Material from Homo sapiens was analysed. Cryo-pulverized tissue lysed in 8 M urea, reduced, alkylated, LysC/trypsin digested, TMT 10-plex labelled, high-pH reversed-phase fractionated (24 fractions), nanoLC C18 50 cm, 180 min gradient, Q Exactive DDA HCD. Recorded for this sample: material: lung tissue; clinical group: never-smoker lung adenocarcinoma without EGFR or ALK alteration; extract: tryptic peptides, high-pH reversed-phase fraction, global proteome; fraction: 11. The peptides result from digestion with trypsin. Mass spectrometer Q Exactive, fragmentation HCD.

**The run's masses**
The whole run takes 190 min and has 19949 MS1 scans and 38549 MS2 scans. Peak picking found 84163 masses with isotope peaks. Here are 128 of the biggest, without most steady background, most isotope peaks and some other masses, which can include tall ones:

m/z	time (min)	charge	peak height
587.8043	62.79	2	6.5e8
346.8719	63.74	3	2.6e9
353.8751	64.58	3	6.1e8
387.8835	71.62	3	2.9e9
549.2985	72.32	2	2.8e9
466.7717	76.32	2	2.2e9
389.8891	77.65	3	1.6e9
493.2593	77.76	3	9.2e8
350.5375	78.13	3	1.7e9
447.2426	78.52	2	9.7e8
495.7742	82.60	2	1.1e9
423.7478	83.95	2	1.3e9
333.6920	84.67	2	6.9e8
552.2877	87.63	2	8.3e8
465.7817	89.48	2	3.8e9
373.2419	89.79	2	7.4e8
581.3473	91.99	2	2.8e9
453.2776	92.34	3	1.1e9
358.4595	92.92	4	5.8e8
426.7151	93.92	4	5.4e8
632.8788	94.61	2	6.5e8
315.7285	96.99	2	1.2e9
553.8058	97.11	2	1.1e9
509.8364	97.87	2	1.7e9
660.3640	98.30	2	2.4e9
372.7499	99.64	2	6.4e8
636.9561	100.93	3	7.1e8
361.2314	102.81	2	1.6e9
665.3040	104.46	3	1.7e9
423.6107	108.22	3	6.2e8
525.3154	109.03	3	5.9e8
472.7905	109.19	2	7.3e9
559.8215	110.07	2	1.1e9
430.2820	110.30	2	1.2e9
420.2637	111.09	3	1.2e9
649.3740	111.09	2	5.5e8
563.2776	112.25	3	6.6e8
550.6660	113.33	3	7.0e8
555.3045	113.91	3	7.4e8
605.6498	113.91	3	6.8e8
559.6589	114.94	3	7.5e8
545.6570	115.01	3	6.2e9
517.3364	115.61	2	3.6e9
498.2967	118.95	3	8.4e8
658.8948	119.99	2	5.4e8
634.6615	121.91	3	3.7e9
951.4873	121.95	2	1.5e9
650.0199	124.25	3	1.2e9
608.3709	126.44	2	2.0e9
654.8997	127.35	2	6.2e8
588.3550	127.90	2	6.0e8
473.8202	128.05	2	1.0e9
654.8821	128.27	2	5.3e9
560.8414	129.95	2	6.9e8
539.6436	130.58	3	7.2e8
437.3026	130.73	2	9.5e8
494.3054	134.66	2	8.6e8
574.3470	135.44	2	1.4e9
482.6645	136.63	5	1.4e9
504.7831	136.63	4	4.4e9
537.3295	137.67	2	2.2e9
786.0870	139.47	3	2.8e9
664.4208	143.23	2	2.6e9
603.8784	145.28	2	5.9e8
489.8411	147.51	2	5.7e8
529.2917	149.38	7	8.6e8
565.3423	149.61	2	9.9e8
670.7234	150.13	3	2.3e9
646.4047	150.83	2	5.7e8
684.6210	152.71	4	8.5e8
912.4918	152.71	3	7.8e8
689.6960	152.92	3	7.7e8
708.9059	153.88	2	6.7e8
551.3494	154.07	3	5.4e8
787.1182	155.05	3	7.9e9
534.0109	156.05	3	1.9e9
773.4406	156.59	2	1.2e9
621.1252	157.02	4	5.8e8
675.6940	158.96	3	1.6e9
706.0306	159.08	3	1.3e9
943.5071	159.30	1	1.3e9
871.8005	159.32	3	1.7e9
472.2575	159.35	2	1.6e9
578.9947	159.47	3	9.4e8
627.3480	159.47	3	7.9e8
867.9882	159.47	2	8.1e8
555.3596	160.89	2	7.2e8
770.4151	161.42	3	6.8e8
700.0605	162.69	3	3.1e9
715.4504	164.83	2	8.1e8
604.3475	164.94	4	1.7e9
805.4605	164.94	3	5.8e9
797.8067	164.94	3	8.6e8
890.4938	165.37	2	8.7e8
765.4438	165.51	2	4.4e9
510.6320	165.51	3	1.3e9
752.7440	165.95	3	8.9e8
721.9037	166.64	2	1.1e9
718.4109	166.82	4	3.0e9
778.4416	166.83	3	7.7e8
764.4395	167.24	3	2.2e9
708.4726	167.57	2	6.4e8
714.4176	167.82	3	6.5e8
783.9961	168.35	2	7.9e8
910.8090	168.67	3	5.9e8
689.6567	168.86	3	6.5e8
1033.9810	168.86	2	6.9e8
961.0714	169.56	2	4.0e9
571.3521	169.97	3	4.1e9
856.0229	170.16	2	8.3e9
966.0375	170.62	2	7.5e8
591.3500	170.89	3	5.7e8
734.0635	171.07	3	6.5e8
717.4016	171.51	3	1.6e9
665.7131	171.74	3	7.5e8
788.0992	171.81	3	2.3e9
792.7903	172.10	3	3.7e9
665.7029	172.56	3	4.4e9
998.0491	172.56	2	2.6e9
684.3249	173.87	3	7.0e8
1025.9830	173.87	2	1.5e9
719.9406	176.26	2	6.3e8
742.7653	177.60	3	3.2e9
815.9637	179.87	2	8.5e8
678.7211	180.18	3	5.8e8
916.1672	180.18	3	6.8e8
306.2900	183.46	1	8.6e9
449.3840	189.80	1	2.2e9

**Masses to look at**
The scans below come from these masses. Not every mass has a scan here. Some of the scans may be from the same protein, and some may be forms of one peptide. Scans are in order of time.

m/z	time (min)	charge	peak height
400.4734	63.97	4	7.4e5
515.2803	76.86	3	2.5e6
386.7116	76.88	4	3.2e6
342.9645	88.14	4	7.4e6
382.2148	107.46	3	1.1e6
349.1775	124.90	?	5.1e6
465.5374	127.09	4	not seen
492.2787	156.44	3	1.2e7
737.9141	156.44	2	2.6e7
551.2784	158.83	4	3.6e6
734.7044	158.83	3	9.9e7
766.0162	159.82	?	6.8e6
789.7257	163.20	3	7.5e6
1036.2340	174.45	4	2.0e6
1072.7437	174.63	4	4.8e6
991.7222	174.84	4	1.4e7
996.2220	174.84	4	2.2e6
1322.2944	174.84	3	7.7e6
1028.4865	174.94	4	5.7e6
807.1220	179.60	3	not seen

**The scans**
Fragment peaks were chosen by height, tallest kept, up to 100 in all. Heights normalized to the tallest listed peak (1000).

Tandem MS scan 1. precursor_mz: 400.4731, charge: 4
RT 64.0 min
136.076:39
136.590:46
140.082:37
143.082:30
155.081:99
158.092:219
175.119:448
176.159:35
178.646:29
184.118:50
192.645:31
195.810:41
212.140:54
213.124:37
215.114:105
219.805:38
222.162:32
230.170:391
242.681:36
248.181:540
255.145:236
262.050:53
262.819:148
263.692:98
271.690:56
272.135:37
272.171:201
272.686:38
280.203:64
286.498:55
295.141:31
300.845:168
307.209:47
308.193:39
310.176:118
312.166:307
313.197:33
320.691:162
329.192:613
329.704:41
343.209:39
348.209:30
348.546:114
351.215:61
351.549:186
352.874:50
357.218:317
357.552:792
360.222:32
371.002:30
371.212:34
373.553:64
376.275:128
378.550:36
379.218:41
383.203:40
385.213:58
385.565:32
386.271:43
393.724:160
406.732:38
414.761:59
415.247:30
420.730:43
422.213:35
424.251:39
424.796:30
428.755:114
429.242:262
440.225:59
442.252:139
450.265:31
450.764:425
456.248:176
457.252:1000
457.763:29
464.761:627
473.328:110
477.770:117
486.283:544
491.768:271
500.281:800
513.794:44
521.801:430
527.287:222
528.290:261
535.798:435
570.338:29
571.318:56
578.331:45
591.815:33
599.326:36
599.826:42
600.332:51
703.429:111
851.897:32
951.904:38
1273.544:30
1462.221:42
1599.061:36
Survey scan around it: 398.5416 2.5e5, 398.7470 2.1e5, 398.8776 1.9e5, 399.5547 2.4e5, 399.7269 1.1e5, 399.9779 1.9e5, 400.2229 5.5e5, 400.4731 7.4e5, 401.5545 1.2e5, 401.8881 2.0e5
Proposed peptide: (tmt)-RRDEAAAAAGAGPR isolated at M+1
Match probability: 0.99
From: Intracellular hyaluronan-binding protein 4 (HABP4, Q5JVS0)
Assigned peaks: 175.119 -> y1; 272.171 -> y2; 136.590 -> y2++; 329.192 -> y3; 457.252 -> y5; 528.290 -> y6; 599.326 -> y7; 386.271 -> b1; 271.690 -> b2++; 219.805 -> b3+++; 393.724 -> b4++; 262.819 -> b4+++; 429.242 -> b5++; 286.498 -> b5+++; 464.761 -> b6++; 310.176 -> b6+++; 500.281 -> b7++; 535.798 -> b8++; 571.318 -> b9++; 599.826 -> b10++; 158.092 -> y1-NH3; 255.145 -> y2-NH3; 312.166 -> y3-NH3; 383.203 -> y4-NH3; 440.225 -> y5-NH3; 320.691 -> b3-NH3++; 385.213 -> b4-NH3++; 420.730 -> b5-NH3++; 456.248 -> b6-NH3++; 491.768 -> b7-NH3++; 527.287 -> b8-NH3++; 143.082 -> AA internal; 155.081 -> GP internal; 272.135 -> RD internal; 230.170 -> tag ion; 600.332 -> b10++ isotope

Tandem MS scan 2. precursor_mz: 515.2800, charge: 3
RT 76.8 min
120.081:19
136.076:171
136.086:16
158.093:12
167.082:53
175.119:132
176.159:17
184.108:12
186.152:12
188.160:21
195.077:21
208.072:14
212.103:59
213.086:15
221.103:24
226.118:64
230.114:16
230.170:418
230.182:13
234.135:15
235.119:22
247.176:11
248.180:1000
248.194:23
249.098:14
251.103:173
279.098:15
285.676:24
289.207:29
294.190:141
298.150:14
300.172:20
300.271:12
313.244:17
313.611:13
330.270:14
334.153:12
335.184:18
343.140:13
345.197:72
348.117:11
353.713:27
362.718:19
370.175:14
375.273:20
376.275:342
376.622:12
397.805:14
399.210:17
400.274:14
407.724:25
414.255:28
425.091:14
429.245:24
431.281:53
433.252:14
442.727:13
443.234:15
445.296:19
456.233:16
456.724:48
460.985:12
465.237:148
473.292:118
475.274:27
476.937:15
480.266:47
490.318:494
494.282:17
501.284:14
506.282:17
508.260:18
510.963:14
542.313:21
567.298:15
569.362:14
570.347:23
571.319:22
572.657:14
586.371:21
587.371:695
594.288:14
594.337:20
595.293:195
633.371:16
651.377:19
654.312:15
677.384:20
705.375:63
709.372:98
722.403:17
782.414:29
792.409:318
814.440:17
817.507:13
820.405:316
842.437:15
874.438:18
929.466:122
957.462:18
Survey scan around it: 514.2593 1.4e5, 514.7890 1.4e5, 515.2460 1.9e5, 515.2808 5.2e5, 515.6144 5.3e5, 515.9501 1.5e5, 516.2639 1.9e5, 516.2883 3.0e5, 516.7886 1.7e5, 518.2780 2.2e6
Proposed peptide: (tmt)-DYSPQHPNK(tmt)
Match probability: 0.99
From: Olfactomedin-4 (OLFM4, Q6UX06)
Assigned peaks: 376.275 -> y1; 490.318 -> y2; 587.371 -> y3; 294.190 -> y3++; 362.718 -> y4++; 475.274 -> y6++; 345.197 -> b1; 508.260 -> b2; 595.293 -> b3; 820.405 -> b5; 957.462 -> b6; 473.292 -> y2-NH3; 569.362 -> y3-H2O; 570.347 -> y3-NH3; 285.676 -> y3-NH3++; 480.266 -> a2; 567.298 -> a3; 792.409 -> a5; 929.466 -> a6; 184.108 -> PN-CO internal; 212.103 -> PN internal; 226.118 -> PQ internal; 235.119 -> HP internal; 251.103 -> YS internal; 136.076 -> Y immonium; 230.170 -> tag ion

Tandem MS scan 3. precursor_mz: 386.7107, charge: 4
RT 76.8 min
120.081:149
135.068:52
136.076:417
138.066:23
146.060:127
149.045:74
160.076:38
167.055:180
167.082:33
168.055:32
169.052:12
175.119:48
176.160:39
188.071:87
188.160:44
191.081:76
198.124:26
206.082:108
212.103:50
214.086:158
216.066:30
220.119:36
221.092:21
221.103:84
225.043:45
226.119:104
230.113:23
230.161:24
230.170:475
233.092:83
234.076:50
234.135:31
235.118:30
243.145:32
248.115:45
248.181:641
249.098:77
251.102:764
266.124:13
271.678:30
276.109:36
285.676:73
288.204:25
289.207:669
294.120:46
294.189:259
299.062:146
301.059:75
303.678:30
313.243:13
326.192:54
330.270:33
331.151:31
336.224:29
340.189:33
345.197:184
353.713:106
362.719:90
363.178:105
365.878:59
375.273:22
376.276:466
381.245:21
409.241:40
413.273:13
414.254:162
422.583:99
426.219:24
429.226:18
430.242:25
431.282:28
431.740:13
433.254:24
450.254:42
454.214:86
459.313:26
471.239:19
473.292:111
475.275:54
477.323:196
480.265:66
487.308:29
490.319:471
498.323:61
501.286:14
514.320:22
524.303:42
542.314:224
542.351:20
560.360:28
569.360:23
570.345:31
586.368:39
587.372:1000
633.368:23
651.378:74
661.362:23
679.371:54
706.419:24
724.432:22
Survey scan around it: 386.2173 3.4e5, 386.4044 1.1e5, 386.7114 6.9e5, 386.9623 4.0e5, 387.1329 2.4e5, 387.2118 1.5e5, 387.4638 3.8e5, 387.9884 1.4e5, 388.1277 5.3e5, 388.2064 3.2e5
Same neutral mass as scan 2, in a different charge state and at about the same time. Recurring here: that scan's b1, y1, y2, y3, y3++, y4++ and y6++.
Proposed peptide: (tmt)-DYSPQHPNK(tmt)
Match probability: 0.98
From: Olfactomedin-4 (OLFM4, Q6UX06)
Assigned peaks: 376.276 -> y1; 490.319 -> y2; 587.372 -> y3; 294.189 -> y3++; 724.432 -> y4; 362.719 -> y4++; 475.275 -> y6++; 345.197 -> b1; 473.292 -> y2-NH3; 569.360 -> y3-H2O; 570.345 -> y3-NH3; 285.676 -> y3-NH3++; 706.419 -> y4-H2O; 480.265 -> a2; 363.178 -> PQH internal; 136.076 -> Y immonium; 230.170 -> tag ion

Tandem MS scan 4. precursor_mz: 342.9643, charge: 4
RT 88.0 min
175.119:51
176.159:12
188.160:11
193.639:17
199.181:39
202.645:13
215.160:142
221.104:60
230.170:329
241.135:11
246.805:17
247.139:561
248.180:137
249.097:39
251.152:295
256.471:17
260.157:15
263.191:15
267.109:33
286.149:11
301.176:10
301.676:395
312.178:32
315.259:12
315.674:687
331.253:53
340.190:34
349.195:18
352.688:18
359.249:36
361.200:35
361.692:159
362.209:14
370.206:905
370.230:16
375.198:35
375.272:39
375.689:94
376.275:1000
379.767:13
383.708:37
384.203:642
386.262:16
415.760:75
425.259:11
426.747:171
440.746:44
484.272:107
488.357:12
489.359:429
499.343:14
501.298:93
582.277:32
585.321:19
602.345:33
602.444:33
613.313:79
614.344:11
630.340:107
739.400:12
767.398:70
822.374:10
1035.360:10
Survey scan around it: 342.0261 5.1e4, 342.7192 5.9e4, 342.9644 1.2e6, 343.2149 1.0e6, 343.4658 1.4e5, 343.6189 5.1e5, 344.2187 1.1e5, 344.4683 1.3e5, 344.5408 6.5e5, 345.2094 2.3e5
Proposed peptide: (tmt)-RDEHLLK(tmt)
Match probability: 0.99
From: Importin subunit alpha-3 (KPNA4, O00629) (or a close relative)
Assigned peaks: 376.275 -> y1; 489.359 -> y2; 602.444 -> y3; 193.639 -> b1++; 501.298 -> b2; 251.152 -> b2++; 630.340 -> b3; 315.674 -> b3++; 767.398 -> b4; 384.203 -> b4++; 256.471 -> b4+++; 440.746 -> b5++; 359.249 -> y1-NH3; 484.272 -> b2-NH3; 613.313 -> b3-NH3; 375.198 -> b4-H2O++; 375.689 -> b4-NH3++; 602.345 -> a3; 739.400 -> a4; 249.097 -> EH-H2O internal; 267.109 -> EH internal; 230.170 -> tag ion

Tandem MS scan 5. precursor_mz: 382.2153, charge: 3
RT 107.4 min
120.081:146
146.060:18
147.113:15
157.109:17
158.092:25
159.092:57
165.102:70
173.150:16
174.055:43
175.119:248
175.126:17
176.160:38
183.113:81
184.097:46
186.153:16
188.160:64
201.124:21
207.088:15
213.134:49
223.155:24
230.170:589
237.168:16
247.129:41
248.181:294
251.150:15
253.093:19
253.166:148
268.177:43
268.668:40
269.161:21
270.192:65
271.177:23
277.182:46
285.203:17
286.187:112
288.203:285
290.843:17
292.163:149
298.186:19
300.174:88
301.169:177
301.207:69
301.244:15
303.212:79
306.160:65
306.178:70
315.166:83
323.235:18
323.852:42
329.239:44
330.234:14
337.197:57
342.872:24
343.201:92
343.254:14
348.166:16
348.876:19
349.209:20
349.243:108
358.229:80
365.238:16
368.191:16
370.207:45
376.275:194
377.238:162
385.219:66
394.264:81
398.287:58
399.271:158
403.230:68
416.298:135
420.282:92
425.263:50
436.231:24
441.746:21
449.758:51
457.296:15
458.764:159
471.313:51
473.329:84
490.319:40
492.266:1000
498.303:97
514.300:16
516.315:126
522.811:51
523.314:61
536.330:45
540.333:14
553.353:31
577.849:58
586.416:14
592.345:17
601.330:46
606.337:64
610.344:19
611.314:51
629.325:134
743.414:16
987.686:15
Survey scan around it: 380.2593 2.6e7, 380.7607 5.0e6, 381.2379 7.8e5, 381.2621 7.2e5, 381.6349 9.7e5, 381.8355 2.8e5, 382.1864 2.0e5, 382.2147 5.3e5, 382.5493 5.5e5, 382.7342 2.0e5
Proposed peptide: (tmt)-FDHIEVR
Match probability: 0.50
Other candidates: (tmt)-FDHLEVR, probability 0.50
Mass alone cannot separate the I and L versions.
From: Neuropilin and tolloid-like protein 1 (NETO1, Q8TDF5) (or a close relative)
Assigned peaks under the best match: 175.119 -> y1; 403.230 -> y3; 516.315 -> y4; 377.238 -> b1; 492.266 -> b2; 629.325 -> b3; 315.166 -> b3++; 436.231 -> b5++; 157.109 -> y1-H2O; 158.092 -> y1-NH3; 385.219 -> y3-H2O; 498.303 -> y4-H2O; 611.314 -> b3-H2O; 306.160 -> b3-H2O++; 349.243 -> a1; 601.330 -> a3; 120.081 -> F immonium; 230.170 -> tag ion

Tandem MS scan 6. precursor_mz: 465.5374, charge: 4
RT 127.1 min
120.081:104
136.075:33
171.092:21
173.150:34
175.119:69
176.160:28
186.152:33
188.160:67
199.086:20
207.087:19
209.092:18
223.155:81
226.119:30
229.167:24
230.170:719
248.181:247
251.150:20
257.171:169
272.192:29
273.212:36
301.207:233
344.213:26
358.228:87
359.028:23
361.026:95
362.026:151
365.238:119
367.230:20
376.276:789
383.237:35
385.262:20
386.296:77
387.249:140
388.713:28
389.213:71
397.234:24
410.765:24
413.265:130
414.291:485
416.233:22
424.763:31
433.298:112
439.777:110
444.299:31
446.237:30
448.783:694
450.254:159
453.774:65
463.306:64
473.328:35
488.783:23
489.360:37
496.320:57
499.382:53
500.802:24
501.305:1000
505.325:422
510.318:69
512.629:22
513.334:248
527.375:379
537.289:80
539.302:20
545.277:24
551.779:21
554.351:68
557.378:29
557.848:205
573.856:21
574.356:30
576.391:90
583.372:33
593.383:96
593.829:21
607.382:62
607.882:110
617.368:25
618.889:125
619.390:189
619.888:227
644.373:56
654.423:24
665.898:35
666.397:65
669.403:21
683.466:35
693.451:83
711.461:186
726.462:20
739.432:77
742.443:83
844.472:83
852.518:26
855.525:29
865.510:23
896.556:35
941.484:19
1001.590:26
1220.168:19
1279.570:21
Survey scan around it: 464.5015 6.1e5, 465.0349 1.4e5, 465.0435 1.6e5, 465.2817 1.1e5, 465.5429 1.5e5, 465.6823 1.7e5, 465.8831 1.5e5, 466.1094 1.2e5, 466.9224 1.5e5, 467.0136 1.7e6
Proposed peptide: (tmt)-EGK(tmt)LDIVMHK(tmt) isolated at M+2
Match probability: 0.99
From: Olfactomedin-4 (OLFM4, Q6UX06)
Assigned peaks: 376.276 -> y1; 513.334 -> y2; 257.171 -> y2++; 644.373 -> y3; 416.233 -> b2; 387.249 -> b3++; 1001.590 -> b5; 501.305 -> b5++; 557.848 -> b6++; 607.382 -> b7++; 230.170 -> tag ion; 607.882 -> b7++ isotope

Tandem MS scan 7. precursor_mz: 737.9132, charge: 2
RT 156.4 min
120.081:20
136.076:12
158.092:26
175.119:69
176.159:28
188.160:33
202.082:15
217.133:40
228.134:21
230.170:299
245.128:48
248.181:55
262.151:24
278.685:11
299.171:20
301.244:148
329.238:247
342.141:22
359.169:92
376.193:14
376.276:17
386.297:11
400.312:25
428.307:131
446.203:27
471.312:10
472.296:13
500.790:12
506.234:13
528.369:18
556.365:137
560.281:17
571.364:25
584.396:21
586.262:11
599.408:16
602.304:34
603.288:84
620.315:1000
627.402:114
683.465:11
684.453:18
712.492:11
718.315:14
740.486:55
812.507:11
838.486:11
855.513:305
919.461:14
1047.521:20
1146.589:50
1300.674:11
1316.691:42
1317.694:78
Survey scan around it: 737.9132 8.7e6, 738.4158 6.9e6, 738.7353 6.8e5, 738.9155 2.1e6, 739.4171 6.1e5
Proposed peptide: (tmt)-VVQALDPFNSR
Match probability: 0.99
From: Isoform 3 of Protein POF1B (POF1B, Q8WVV4-3) (or a close relative)
Assigned peaks: 175.119 -> y1; 262.151 -> y2; 376.193 -> y3; 620.315 -> y5; 919.461 -> y8; 1047.521 -> y9; 1146.589 -> y10; 329.238 -> b1; 428.307 -> b2; 556.365 -> b3; 627.402 -> b4; 740.486 -> b5; 855.513 -> b6; 158.092 -> y1-NH3; 359.169 -> y3-NH3; 506.234 -> y4-NH3; 602.304 -> y5-H2O; 603.288 -> y5-NH3; 718.315 -> y6-NH3; 838.486 -> b6-NH3; 301.244 -> a1; 400.312 -> a2; 528.369 -> a3; 599.408 -> a4; 712.492 -> a5; 202.082 -> NS internal; 217.133 -> PF-CO internal; 228.134 -> VQ internal; 245.128 -> PF internal; 299.171 -> VQA internal; 446.203 -> PFNS internal; 120.081 -> F immonium; 230.170 -> tag ion

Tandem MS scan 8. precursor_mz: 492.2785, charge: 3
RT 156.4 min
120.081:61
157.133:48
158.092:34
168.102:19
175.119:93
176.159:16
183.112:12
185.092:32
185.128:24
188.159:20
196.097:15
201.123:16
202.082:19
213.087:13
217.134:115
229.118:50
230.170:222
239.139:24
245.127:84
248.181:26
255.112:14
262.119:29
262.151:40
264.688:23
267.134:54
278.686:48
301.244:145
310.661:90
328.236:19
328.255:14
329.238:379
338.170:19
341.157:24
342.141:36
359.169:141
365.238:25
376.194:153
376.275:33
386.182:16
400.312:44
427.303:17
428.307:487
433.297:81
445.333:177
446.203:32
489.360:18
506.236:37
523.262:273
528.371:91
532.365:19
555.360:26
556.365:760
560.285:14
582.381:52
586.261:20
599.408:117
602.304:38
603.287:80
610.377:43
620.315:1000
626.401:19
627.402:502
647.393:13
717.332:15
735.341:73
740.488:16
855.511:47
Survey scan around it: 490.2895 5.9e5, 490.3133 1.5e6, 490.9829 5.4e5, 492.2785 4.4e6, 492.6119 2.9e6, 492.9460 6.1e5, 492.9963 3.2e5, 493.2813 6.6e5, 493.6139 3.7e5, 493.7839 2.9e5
Same neutral mass as scan 7, in a different charge state and at about the same time. Shared peaks include that scan's b3, b4, b5, b6, y1, y2, y3 and y5.
Proposed peptide: (tmt)-VVQALDPFNSR
Match probability: 0.99
From: Isoform 3 of Protein POF1B (POF1B, Q8WVV4-3) (or a close relative)
Assigned peaks: 175.119 -> y1; 262.151 -> y2; 376.194 -> y3; 523.262 -> y4; 620.315 -> y5; 310.661 -> y5++; 735.341 -> y6; 329.238 -> b1; 428.307 -> b2; 556.365 -> b3; 627.402 -> b4; 740.488 -> b5; 855.511 -> b6; 158.092 -> y1-NH3; 245.127 -> y2-NH3; 359.169 -> y3-NH3; 506.236 -> y4-NH3; 602.304 -> y5-H2O; 603.287 -> y5-NH3; 717.332 -> y6-H2O; 610.377 -> b4-NH3; 301.244 -> a1; 400.312 -> a2; 528.371 -> a3; 599.408 -> a4; 157.133 -> AL-CO internal; 185.092 -> DP-CO internal; 185.128 -> AL internal; 201.123 -> LD-CO internal; 202.082 -> NS internal; 213.087 -> DP internal; 229.118 -> LD internal; 262.119 -> FN internal; 446.203 -> PFNS internal; 120.081 -> F immonium; 230.170 -> tag ion

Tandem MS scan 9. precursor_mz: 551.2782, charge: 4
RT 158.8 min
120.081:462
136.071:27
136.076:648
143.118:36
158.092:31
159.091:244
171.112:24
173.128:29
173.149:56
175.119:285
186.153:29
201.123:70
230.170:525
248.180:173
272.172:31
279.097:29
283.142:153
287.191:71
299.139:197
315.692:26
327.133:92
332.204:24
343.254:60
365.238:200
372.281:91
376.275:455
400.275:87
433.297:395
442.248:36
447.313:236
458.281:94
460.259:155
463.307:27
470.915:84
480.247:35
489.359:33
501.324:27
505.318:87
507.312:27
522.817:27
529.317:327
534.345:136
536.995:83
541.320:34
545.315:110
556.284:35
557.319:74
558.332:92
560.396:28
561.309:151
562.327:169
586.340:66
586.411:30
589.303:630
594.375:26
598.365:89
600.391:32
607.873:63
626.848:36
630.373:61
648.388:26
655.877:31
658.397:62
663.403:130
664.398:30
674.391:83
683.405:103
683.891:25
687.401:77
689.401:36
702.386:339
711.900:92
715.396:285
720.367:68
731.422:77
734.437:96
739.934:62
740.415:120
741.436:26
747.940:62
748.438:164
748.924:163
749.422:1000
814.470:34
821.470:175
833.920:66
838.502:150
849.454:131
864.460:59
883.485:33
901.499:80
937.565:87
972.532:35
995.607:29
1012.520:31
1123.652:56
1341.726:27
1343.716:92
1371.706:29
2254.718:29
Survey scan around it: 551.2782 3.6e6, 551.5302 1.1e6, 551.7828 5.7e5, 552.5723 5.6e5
Proposed peptide: (tmt)-TEEIFYYYDTNTGK(tmt)
Match probability: 0.99
From: Olfactomedin-4 (OLFM4, Q6UX06)
Assigned peaks: 376.275 -> y1; 433.297 -> y2; 534.345 -> y3; 648.388 -> y4; 864.460 -> y6; 460.259 -> b2; 589.303 -> b3; 702.386 -> b4; 849.454 -> b5; 1012.520 -> b6; 630.373 -> y4-H2O; 315.692 -> y4-H2O++; 731.422 -> y5-H2O; 442.248 -> b2-H2O; 561.309 -> a3; 674.391 -> a4; 279.097 -> YD internal; 299.139 -> YY-CO internal; 327.133 -> YY internal; 120.081 -> F immonium; 136.076 -> Y immonium; 230.170 -> tag ion

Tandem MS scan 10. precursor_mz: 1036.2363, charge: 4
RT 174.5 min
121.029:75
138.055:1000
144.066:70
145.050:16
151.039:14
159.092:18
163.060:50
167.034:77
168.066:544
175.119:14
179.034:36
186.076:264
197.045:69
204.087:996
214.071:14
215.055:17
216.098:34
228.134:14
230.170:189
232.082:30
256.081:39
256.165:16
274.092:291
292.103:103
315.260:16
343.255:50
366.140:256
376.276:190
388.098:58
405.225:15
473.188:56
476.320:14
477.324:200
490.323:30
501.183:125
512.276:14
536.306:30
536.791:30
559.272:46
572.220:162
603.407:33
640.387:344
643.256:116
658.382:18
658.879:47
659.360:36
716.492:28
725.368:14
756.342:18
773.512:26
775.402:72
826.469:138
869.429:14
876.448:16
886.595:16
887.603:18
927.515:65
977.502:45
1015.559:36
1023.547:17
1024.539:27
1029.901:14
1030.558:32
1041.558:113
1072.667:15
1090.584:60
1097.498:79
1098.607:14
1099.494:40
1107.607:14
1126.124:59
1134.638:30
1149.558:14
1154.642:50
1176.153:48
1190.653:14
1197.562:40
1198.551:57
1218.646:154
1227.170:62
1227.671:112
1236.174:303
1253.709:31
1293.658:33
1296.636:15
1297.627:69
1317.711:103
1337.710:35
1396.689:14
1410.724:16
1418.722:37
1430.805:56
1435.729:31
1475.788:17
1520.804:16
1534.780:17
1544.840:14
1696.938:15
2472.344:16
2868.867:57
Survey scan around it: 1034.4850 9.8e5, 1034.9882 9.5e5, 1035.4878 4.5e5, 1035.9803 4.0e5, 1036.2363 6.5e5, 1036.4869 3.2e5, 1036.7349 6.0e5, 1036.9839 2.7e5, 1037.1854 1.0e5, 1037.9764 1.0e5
Proposed peptide: (tmt)-LN(HexNAc3Hex6NeuAc1)DTTLQVLNTWYTK(tmt) isolated at M+1
Match probability: 0.90
From: Olfactomedin-4 (OLFM4, Q6UX06)
Assigned peaks: 376.276 -> y1; 477.324 -> y2; 640.387 -> y3; 826.469 -> y4; 927.515 -> y5; 1041.558 -> y6; 1154.642 -> y7; 1253.709 -> y8; 1696.938 -> y12; 343.255 -> b1; 1015.559 -> b7; 405.225 -> y4-NH3++; 1023.547 -> y6-H2O; 1024.539 -> y6-NH3; 512.276 -> y6-H2O++; 315.260 -> a1; 138.055 -> HexNAc fragment oxonium; 144.066 -> HexNAc fragment oxonium; 168.066 -> HexNAc-2H2O oxonium; 186.076 -> HexNAc-H2O oxonium; 204.087 -> HexNAc oxonium; 274.092 -> NeuAc-H2O oxonium; 292.103 -> NeuAc oxonium; 366.140 -> HexHexNAc oxonium; 1134.638 -> Y0++; 1236.174 -> Y1++; 1337.710 -> Y2++; 216.098 -> NT internal; 228.134 -> QV internal; 159.092 -> W immonium; 230.170 -> tag ion

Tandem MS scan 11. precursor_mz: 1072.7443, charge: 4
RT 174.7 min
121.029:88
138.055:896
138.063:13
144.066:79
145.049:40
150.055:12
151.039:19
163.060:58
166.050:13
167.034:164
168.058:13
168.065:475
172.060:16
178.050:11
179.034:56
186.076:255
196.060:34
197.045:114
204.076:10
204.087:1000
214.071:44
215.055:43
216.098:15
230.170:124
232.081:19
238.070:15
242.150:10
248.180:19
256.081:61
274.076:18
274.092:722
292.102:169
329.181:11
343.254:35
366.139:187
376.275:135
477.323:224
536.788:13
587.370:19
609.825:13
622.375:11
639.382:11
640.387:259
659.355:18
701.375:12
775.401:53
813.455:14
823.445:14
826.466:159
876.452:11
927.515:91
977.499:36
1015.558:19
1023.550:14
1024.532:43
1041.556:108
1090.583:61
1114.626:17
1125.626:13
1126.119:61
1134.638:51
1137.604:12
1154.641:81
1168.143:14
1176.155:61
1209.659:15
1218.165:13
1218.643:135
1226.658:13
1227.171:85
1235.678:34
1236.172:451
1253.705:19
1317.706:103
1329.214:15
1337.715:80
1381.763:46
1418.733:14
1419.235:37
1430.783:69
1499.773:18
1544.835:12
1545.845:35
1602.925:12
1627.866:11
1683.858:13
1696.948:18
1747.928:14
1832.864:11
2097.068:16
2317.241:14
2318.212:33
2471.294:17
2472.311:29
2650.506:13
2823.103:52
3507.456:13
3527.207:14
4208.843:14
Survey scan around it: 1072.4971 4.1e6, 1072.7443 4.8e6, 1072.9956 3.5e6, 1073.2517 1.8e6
Proposed peptide: (tmt)-LNDTTLQVLNTWYTK(tmt), glycosylated (about 2020 Da of glycan, composition uncertain)
Match probability: 0.90
From: Olfactomedin-4 (OLFM4, Q6UX06)
Assigned peaks: 376.275 -> y1; 477.323 -> y2; 640.387 -> y3; 826.466 -> y4; 927.515 -> y5; 1041.556 -> y6; 1154.641 -> y7; 1253.705 -> y8; 1381.763 -> y9; 1696.948 -> y12; 343.254 -> b1; 1015.558 -> b7; 1114.626 -> b8; 622.375 -> y3-H2O; 1023.550 -> y6-H2O; 1024.532 -> y6-NH3; 1137.604 -> y7-NH3; 138.055 -> HexNAc fragment oxonium; 144.066 -> HexNAc fragment oxonium; 168.065 -> HexNAc-2H2O oxonium; 186.076 -> HexNAc-H2O oxonium; 204.087 -> HexNAc oxonium; 366.139 -> HexHexNAc oxonium; 1134.638 -> Y0++; 1236.172 -> Y1++; 1337.715 -> Y2++; 1418.733 -> Y3++; 1499.773 -> Y4++; 216.098 -> NT internal; 242.150 -> LQ internal; 329.181 -> LNT internal; 230.170 -> tag ion; 1419.235 -> Y3++ isotope

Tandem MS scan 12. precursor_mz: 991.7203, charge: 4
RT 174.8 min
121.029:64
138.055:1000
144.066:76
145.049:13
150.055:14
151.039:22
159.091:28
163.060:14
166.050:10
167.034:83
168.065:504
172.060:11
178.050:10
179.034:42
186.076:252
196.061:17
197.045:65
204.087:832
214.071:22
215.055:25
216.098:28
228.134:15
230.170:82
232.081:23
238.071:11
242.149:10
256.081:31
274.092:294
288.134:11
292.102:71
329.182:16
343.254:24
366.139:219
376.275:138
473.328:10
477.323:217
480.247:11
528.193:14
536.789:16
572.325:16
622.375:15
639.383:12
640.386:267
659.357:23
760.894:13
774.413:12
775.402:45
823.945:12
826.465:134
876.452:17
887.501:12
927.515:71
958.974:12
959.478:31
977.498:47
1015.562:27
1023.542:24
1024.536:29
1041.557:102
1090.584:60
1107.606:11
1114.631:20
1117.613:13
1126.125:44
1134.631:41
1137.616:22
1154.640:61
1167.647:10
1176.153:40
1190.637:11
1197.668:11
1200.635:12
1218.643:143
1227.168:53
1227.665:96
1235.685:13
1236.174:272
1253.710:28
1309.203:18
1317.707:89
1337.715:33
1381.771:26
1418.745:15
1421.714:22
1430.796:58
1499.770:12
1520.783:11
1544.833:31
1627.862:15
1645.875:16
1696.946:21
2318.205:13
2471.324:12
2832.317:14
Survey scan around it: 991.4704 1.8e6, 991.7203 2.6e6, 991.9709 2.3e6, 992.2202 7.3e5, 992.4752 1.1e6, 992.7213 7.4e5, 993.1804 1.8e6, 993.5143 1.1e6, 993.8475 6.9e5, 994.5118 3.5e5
Proposed peptide: (tmt)-LN(HexNAc3Hex4Fuc1NeuAc1)DTTLQVLNTWYTK(tmt) isolated at M+1
Match probability: 0.90
From: Olfactomedin-4 (OLFM4, Q6UX06)
Assigned peaks: 376.275 -> y1; 477.323 -> y2; 640.386 -> y3; 826.465 -> y4; 927.515 -> y5; 1041.557 -> y6; 1154.640 -> y7; 1253.710 -> y8; 1381.771 -> y9; 1696.946 -> y12; 343.254 -> b1; 572.325 -> b3; 774.413 -> b5; 887.501 -> b6; 1015.562 -> b7; 1114.631 -> b8; 622.375 -> y3-H2O; 1023.542 -> y6-H2O; 1024.536 -> y6-NH3; 1137.616 -> y7-NH3; 138.055 -> HexNAc fragment oxonium; 144.066 -> HexNAc fragment oxonium; 168.065 -> HexNAc-2H2O oxonium; 186.076 -> HexNAc-H2O oxonium; 204.087 -> HexNAc oxonium; 274.092 -> NeuAc-H2O oxonium; 292.102 -> NeuAc oxonium; 366.139 -> HexHexNAc oxonium; 528.193 -> Hex2HexNAc oxonium; 1134.631 -> Y0++; 1236.174 -> Y1++; 1309.203 -> Y1+Fuc++; 1337.715 -> Y2++; 1418.745 -> Y3++; 1499.770 -> Y4++; 2471.324 -> Y1; 216.098 -> NT internal; 228.134 -> QV internal; 242.149 -> LQ internal; 288.134 -> TW internal; 329.182 -> LNT internal; 159.091 -> W immonium; 230.170 -> tag ion

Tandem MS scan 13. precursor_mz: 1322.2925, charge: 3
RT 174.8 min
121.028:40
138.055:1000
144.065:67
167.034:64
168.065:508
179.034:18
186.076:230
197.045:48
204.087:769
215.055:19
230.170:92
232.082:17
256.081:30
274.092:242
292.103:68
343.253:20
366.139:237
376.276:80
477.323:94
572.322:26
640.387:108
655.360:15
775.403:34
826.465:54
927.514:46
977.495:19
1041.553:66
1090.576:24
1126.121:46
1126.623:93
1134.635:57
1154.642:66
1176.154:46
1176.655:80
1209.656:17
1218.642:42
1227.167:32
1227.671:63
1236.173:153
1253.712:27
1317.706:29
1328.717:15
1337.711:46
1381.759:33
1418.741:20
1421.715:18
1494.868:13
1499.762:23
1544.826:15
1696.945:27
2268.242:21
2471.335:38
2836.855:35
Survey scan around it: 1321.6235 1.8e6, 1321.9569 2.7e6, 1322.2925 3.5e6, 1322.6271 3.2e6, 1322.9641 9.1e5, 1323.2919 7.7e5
Proposed peptide: (tmt)-LNDTTLQVLNTWYTK(tmt) plus an N-glycan near 1696 Da; its composition is open, taking the precursor as the M+1 isotope peak
Match probability: 0.90
From: Olfactomedin-4 (OLFM4, Q6UX06)
Assigned peaks: 376.276 -> y1; 477.323 -> y2; 640.387 -> y3; 826.465 -> y4; 927.514 -> y5; 1041.553 -> y6; 1154.642 -> y7; 1253.712 -> y8; 1381.759 -> y9; 1696.945 -> y12; 343.253 -> b1; 572.322 -> b3; 655.360 -> b4-H2O; 138.055 -> HexNAc fragment oxonium; 144.065 -> HexNAc fragment oxonium; 168.065 -> HexNAc-2H2O oxonium; 186.076 -> HexNAc-H2O oxonium; 204.087 -> HexNAc oxonium; 366.139 -> HexHexNAc oxonium; 1134.635 -> Y0++; 1236.173 -> Y1++; 1337.711 -> Y2++; 1418.741 -> Y3++; 1499.762 -> Y4++; 2471.335 -> Y1; 230.170 -> tag ion

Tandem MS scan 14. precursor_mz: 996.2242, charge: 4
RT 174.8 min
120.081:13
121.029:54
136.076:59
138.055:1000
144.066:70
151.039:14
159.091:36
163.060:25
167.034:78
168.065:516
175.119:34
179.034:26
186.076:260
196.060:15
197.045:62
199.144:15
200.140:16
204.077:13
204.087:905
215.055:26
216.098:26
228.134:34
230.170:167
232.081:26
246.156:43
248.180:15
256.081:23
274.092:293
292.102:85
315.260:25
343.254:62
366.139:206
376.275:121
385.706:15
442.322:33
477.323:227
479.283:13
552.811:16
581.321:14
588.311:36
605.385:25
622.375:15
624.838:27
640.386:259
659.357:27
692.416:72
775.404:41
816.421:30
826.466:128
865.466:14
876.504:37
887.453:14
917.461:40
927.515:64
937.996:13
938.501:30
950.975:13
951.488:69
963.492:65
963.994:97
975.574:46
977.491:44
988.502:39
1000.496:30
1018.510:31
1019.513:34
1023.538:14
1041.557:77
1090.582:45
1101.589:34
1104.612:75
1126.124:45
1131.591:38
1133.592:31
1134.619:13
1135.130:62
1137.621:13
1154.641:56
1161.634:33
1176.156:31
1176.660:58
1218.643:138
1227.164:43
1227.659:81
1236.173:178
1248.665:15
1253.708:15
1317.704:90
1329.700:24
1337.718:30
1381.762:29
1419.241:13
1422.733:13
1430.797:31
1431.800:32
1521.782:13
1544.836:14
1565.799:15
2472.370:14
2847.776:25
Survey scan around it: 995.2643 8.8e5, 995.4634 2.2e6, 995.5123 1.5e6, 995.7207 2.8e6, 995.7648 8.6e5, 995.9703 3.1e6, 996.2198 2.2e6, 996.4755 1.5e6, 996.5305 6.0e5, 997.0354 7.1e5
Proposed peptide: (tmt)-LNDTTLQVLNTWYTK(tmt) with an N-glycan of about 1712 Da, composition not settled, taking the precursor as the M+2 isotope peak
Match probability: 0.90
From: Olfactomedin-4 (OLFM4, Q6UX06)
Assigned peaks: 376.275 -> y1; 477.323 -> y2; 640.386 -> y3; 826.466 -> y4; 927.515 -> y5; 1041.557 -> y6; 1154.641 -> y7; 1253.708 -> y8; 1381.762 -> y9; 343.254 -> b1; 622.375 -> y3-H2O; 1023.538 -> y6-H2O; 1137.621 -> y7-NH3; 315.260 -> a1; 138.055 -> HexNAc fragment oxonium; 144.066 -> HexNAc fragment oxonium; 168.065 -> HexNAc-2H2O oxonium; 186.076 -> HexNAc-H2O oxonium; 204.087 -> HexNAc oxonium; 366.139 -> HexHexNAc oxonium; 1236.173 -> Y1++; 1337.718 -> Y2++; 200.140 -> QV-CO internal; 216.098 -> NT internal; 228.134 -> QV internal; 136.076 -> Y immonium; 159.091 -> W immonium; 230.170 -> tag ion

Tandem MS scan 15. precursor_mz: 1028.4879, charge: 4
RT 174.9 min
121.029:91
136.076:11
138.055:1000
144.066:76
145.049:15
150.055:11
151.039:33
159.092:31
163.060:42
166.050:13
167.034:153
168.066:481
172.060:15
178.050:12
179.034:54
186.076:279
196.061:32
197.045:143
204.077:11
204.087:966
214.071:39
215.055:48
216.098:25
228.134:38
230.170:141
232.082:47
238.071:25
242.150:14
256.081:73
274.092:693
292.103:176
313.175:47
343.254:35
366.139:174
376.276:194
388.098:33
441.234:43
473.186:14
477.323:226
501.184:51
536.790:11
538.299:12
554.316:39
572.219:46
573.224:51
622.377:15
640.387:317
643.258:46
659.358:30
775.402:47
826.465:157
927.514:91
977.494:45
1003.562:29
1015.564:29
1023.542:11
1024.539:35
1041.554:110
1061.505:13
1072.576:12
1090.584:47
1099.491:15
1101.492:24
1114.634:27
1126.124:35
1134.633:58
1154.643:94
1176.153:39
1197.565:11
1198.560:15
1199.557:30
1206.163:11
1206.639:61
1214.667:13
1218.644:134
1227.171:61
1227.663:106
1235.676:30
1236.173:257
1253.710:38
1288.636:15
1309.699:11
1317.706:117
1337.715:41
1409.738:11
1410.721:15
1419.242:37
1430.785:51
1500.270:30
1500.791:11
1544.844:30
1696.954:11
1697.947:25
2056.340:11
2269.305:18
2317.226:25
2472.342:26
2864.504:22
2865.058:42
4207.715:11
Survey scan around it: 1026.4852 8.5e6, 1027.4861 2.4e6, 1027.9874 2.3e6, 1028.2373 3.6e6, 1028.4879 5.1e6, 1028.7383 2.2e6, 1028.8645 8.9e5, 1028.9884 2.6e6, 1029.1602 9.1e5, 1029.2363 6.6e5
Proposed peptide: (tmt)-LNDTTLQVLNTWYTK(tmt) carrying about 1841 Da of N-glycan of unsettled composition, taking the precursor as the M+2 isotope peak
Match probability: 0.90
From: Olfactomedin-4 (OLFM4, Q6UX06)
Assigned peaks: 376.276 -> y1; 477.323 -> y2; 640.387 -> y3; 826.465 -> y4; 927.514 -> y5; 1041.554 -> y6; 1154.643 -> y7; 1253.710 -> y8; 1696.954 -> y12; 343.254 -> b1; 1015.564 -> b7; 1114.634 -> b8; 622.377 -> y3-H2O; 1023.542 -> y6-H2O; 1024.539 -> y6-NH3; 554.316 -> b3-H2O; 138.055 -> HexNAc fragment oxonium; 144.066 -> HexNAc fragment oxonium; 168.066 -> HexNAc-2H2O oxonium; 186.076 -> HexNAc-H2O oxonium; 204.087 -> HexNAc oxonium; 274.092 -> NeuAc-H2O oxonium; 292.103 -> NeuAc oxonium; 366.139 -> HexHexNAc oxonium; 1134.633 -> Y0++; 1236.173 -> Y1++; 1337.715 -> Y2++; 216.098 -> NT internal; 228.134 -> QV internal; 242.150 -> LQ internal; 136.076 -> Y immonium; 159.092 -> W immonium; 230.170 -> tag ion

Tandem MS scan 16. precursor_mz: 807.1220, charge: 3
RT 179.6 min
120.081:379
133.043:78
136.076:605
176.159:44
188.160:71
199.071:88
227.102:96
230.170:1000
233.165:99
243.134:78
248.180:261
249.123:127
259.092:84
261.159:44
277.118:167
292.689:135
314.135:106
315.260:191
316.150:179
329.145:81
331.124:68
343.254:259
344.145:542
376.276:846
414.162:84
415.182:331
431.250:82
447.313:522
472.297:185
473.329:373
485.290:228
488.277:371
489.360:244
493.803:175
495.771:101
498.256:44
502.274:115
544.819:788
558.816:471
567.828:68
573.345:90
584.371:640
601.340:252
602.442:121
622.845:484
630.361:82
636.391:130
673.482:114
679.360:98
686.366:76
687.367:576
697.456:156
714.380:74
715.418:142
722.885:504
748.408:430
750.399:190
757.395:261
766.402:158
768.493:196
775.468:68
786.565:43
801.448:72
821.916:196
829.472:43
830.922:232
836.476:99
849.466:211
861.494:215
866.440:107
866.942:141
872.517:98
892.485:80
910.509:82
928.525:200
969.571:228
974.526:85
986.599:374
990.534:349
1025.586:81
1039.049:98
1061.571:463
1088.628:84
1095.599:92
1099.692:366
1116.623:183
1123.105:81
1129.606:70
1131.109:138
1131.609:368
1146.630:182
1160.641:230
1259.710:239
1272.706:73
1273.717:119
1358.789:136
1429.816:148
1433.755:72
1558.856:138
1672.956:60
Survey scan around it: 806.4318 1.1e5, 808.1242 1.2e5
Proposed peptide: (tmt)-IEEFLEAVLC(cam)PPRYPK(tmt)
Match probability: 0.99
From: Chloride intracellular channel protein 1 (CLIC1, O00299)
Assigned peaks: 376.276 -> y1; 473.329 -> y2; 636.391 -> y3; 986.599 -> y6; 493.803 -> y6++; 1146.630 -> y7; 1259.710 -> y8; 630.361 -> y8++; 1358.789 -> y9; 1429.816 -> y10; 715.418 -> y10++; 1558.856 -> y11; 836.476 -> y12++; 974.526 -> y14++; 1039.049 -> y15++; 343.254 -> b1; 472.297 -> b2; 601.340 -> b3; 748.408 -> b4; 861.494 -> b5; 990.534 -> b6; 1061.571 -> b7; 1160.641 -> b8; 1273.717 -> b9; 1433.755 -> b10; 892.485 -> b13++; 775.468 -> y4-NH3; 872.517 -> y5-NH3; 969.571 -> y6-NH3; 485.290 -> y6-NH3++; 1129.606 -> y7-NH3; 315.260 -> a1; 573.345 -> a3; 801.448 -> prec-NH3+++; 120.081 -> F immonium; 133.043 -> C(cam) immonium; 136.076 -> Y immonium; 230.170 -> tag ion

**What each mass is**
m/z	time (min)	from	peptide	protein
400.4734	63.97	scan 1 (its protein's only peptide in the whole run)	(tmt)-RRDEAAAAAGAGPR isolated at M+1	HABP4 (rests on one peptide)
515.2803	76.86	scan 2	(tmt)-DYSPQHPNK(tmt)	OLFM4
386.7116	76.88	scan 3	(tmt)-DYSPQHPNK(tmt)	OLFM4
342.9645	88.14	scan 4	(tmt)-RDEHLLK(tmt)	KPNA4 (or a close relative)
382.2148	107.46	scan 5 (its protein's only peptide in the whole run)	(tmt)-FDHIEVR (I or L uncertain)	NETO1 (or a close relative) (rests on one peptide)
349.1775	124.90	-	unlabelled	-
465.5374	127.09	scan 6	(tmt)-EGK(tmt)LDIVMHK(tmt) isolated at M+2	OLFM4
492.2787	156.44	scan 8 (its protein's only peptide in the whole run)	(tmt)-VVQALDPFNSR	POF1B (or a close relative) (rests on one peptide)
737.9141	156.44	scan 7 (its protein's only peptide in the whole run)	(tmt)-VVQALDPFNSR	POF1B (or a close relative) (rests on one peptide)
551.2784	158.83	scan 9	(tmt)-TEEIFYYYDTNTGK(tmt)	OLFM4
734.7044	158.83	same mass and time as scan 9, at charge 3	(tmt)-TEEIFYYYDTNTGK(tmt)	OLFM4
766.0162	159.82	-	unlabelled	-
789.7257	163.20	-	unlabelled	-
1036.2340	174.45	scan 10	(tmt)-LN(HexNAc3Hex6NeuAc1)DTTLQVLNTWYTK(tmt) isolated at M+1	OLFM4
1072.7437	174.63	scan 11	(tmt)-LNDTTLQVLNTWYTK(tmt), glycosylated (about 2020 Da of glycan, composition uncertain)	OLFM4
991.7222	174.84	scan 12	(tmt)-LN(HexNAc3Hex4Fuc1NeuAc1)DTTLQVLNTWYTK(tmt) isolated at M+1	OLFM4
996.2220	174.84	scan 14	(tmt)-LNDTTLQVLNTWYTK(tmt), glycosylated (about 1712 Da of glycan, composition uncertain), taking the precursor as the M+2 isotope peak	OLFM4
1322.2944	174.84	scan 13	(tmt)-LNDTTLQVLNTWYTK(tmt) carrying about 1696 Da of N-glycan of unsettled composition, taking the precursor as the M+1 isotope peak	OLFM4
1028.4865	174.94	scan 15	(tmt)-LNDTTLQVLNTWYTK(tmt) with an N-glycan of about 1841 Da, composition not settled, taking the precursor as the M+2 isotope peak	OLFM4
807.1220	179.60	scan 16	(tmt)-IEEFLEAVLC(cam)PPRYPK(tmt)	CLIC1

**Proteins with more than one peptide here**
- Scans 2, 3, 6, 9, 10, 11, 12, 13, 14 and 15: 4 peptides of Olfactomedin-4 (OLFM4, Q6UX06). These scans cover residues 277-285, 410-424 and 450-473 of its 510 residues.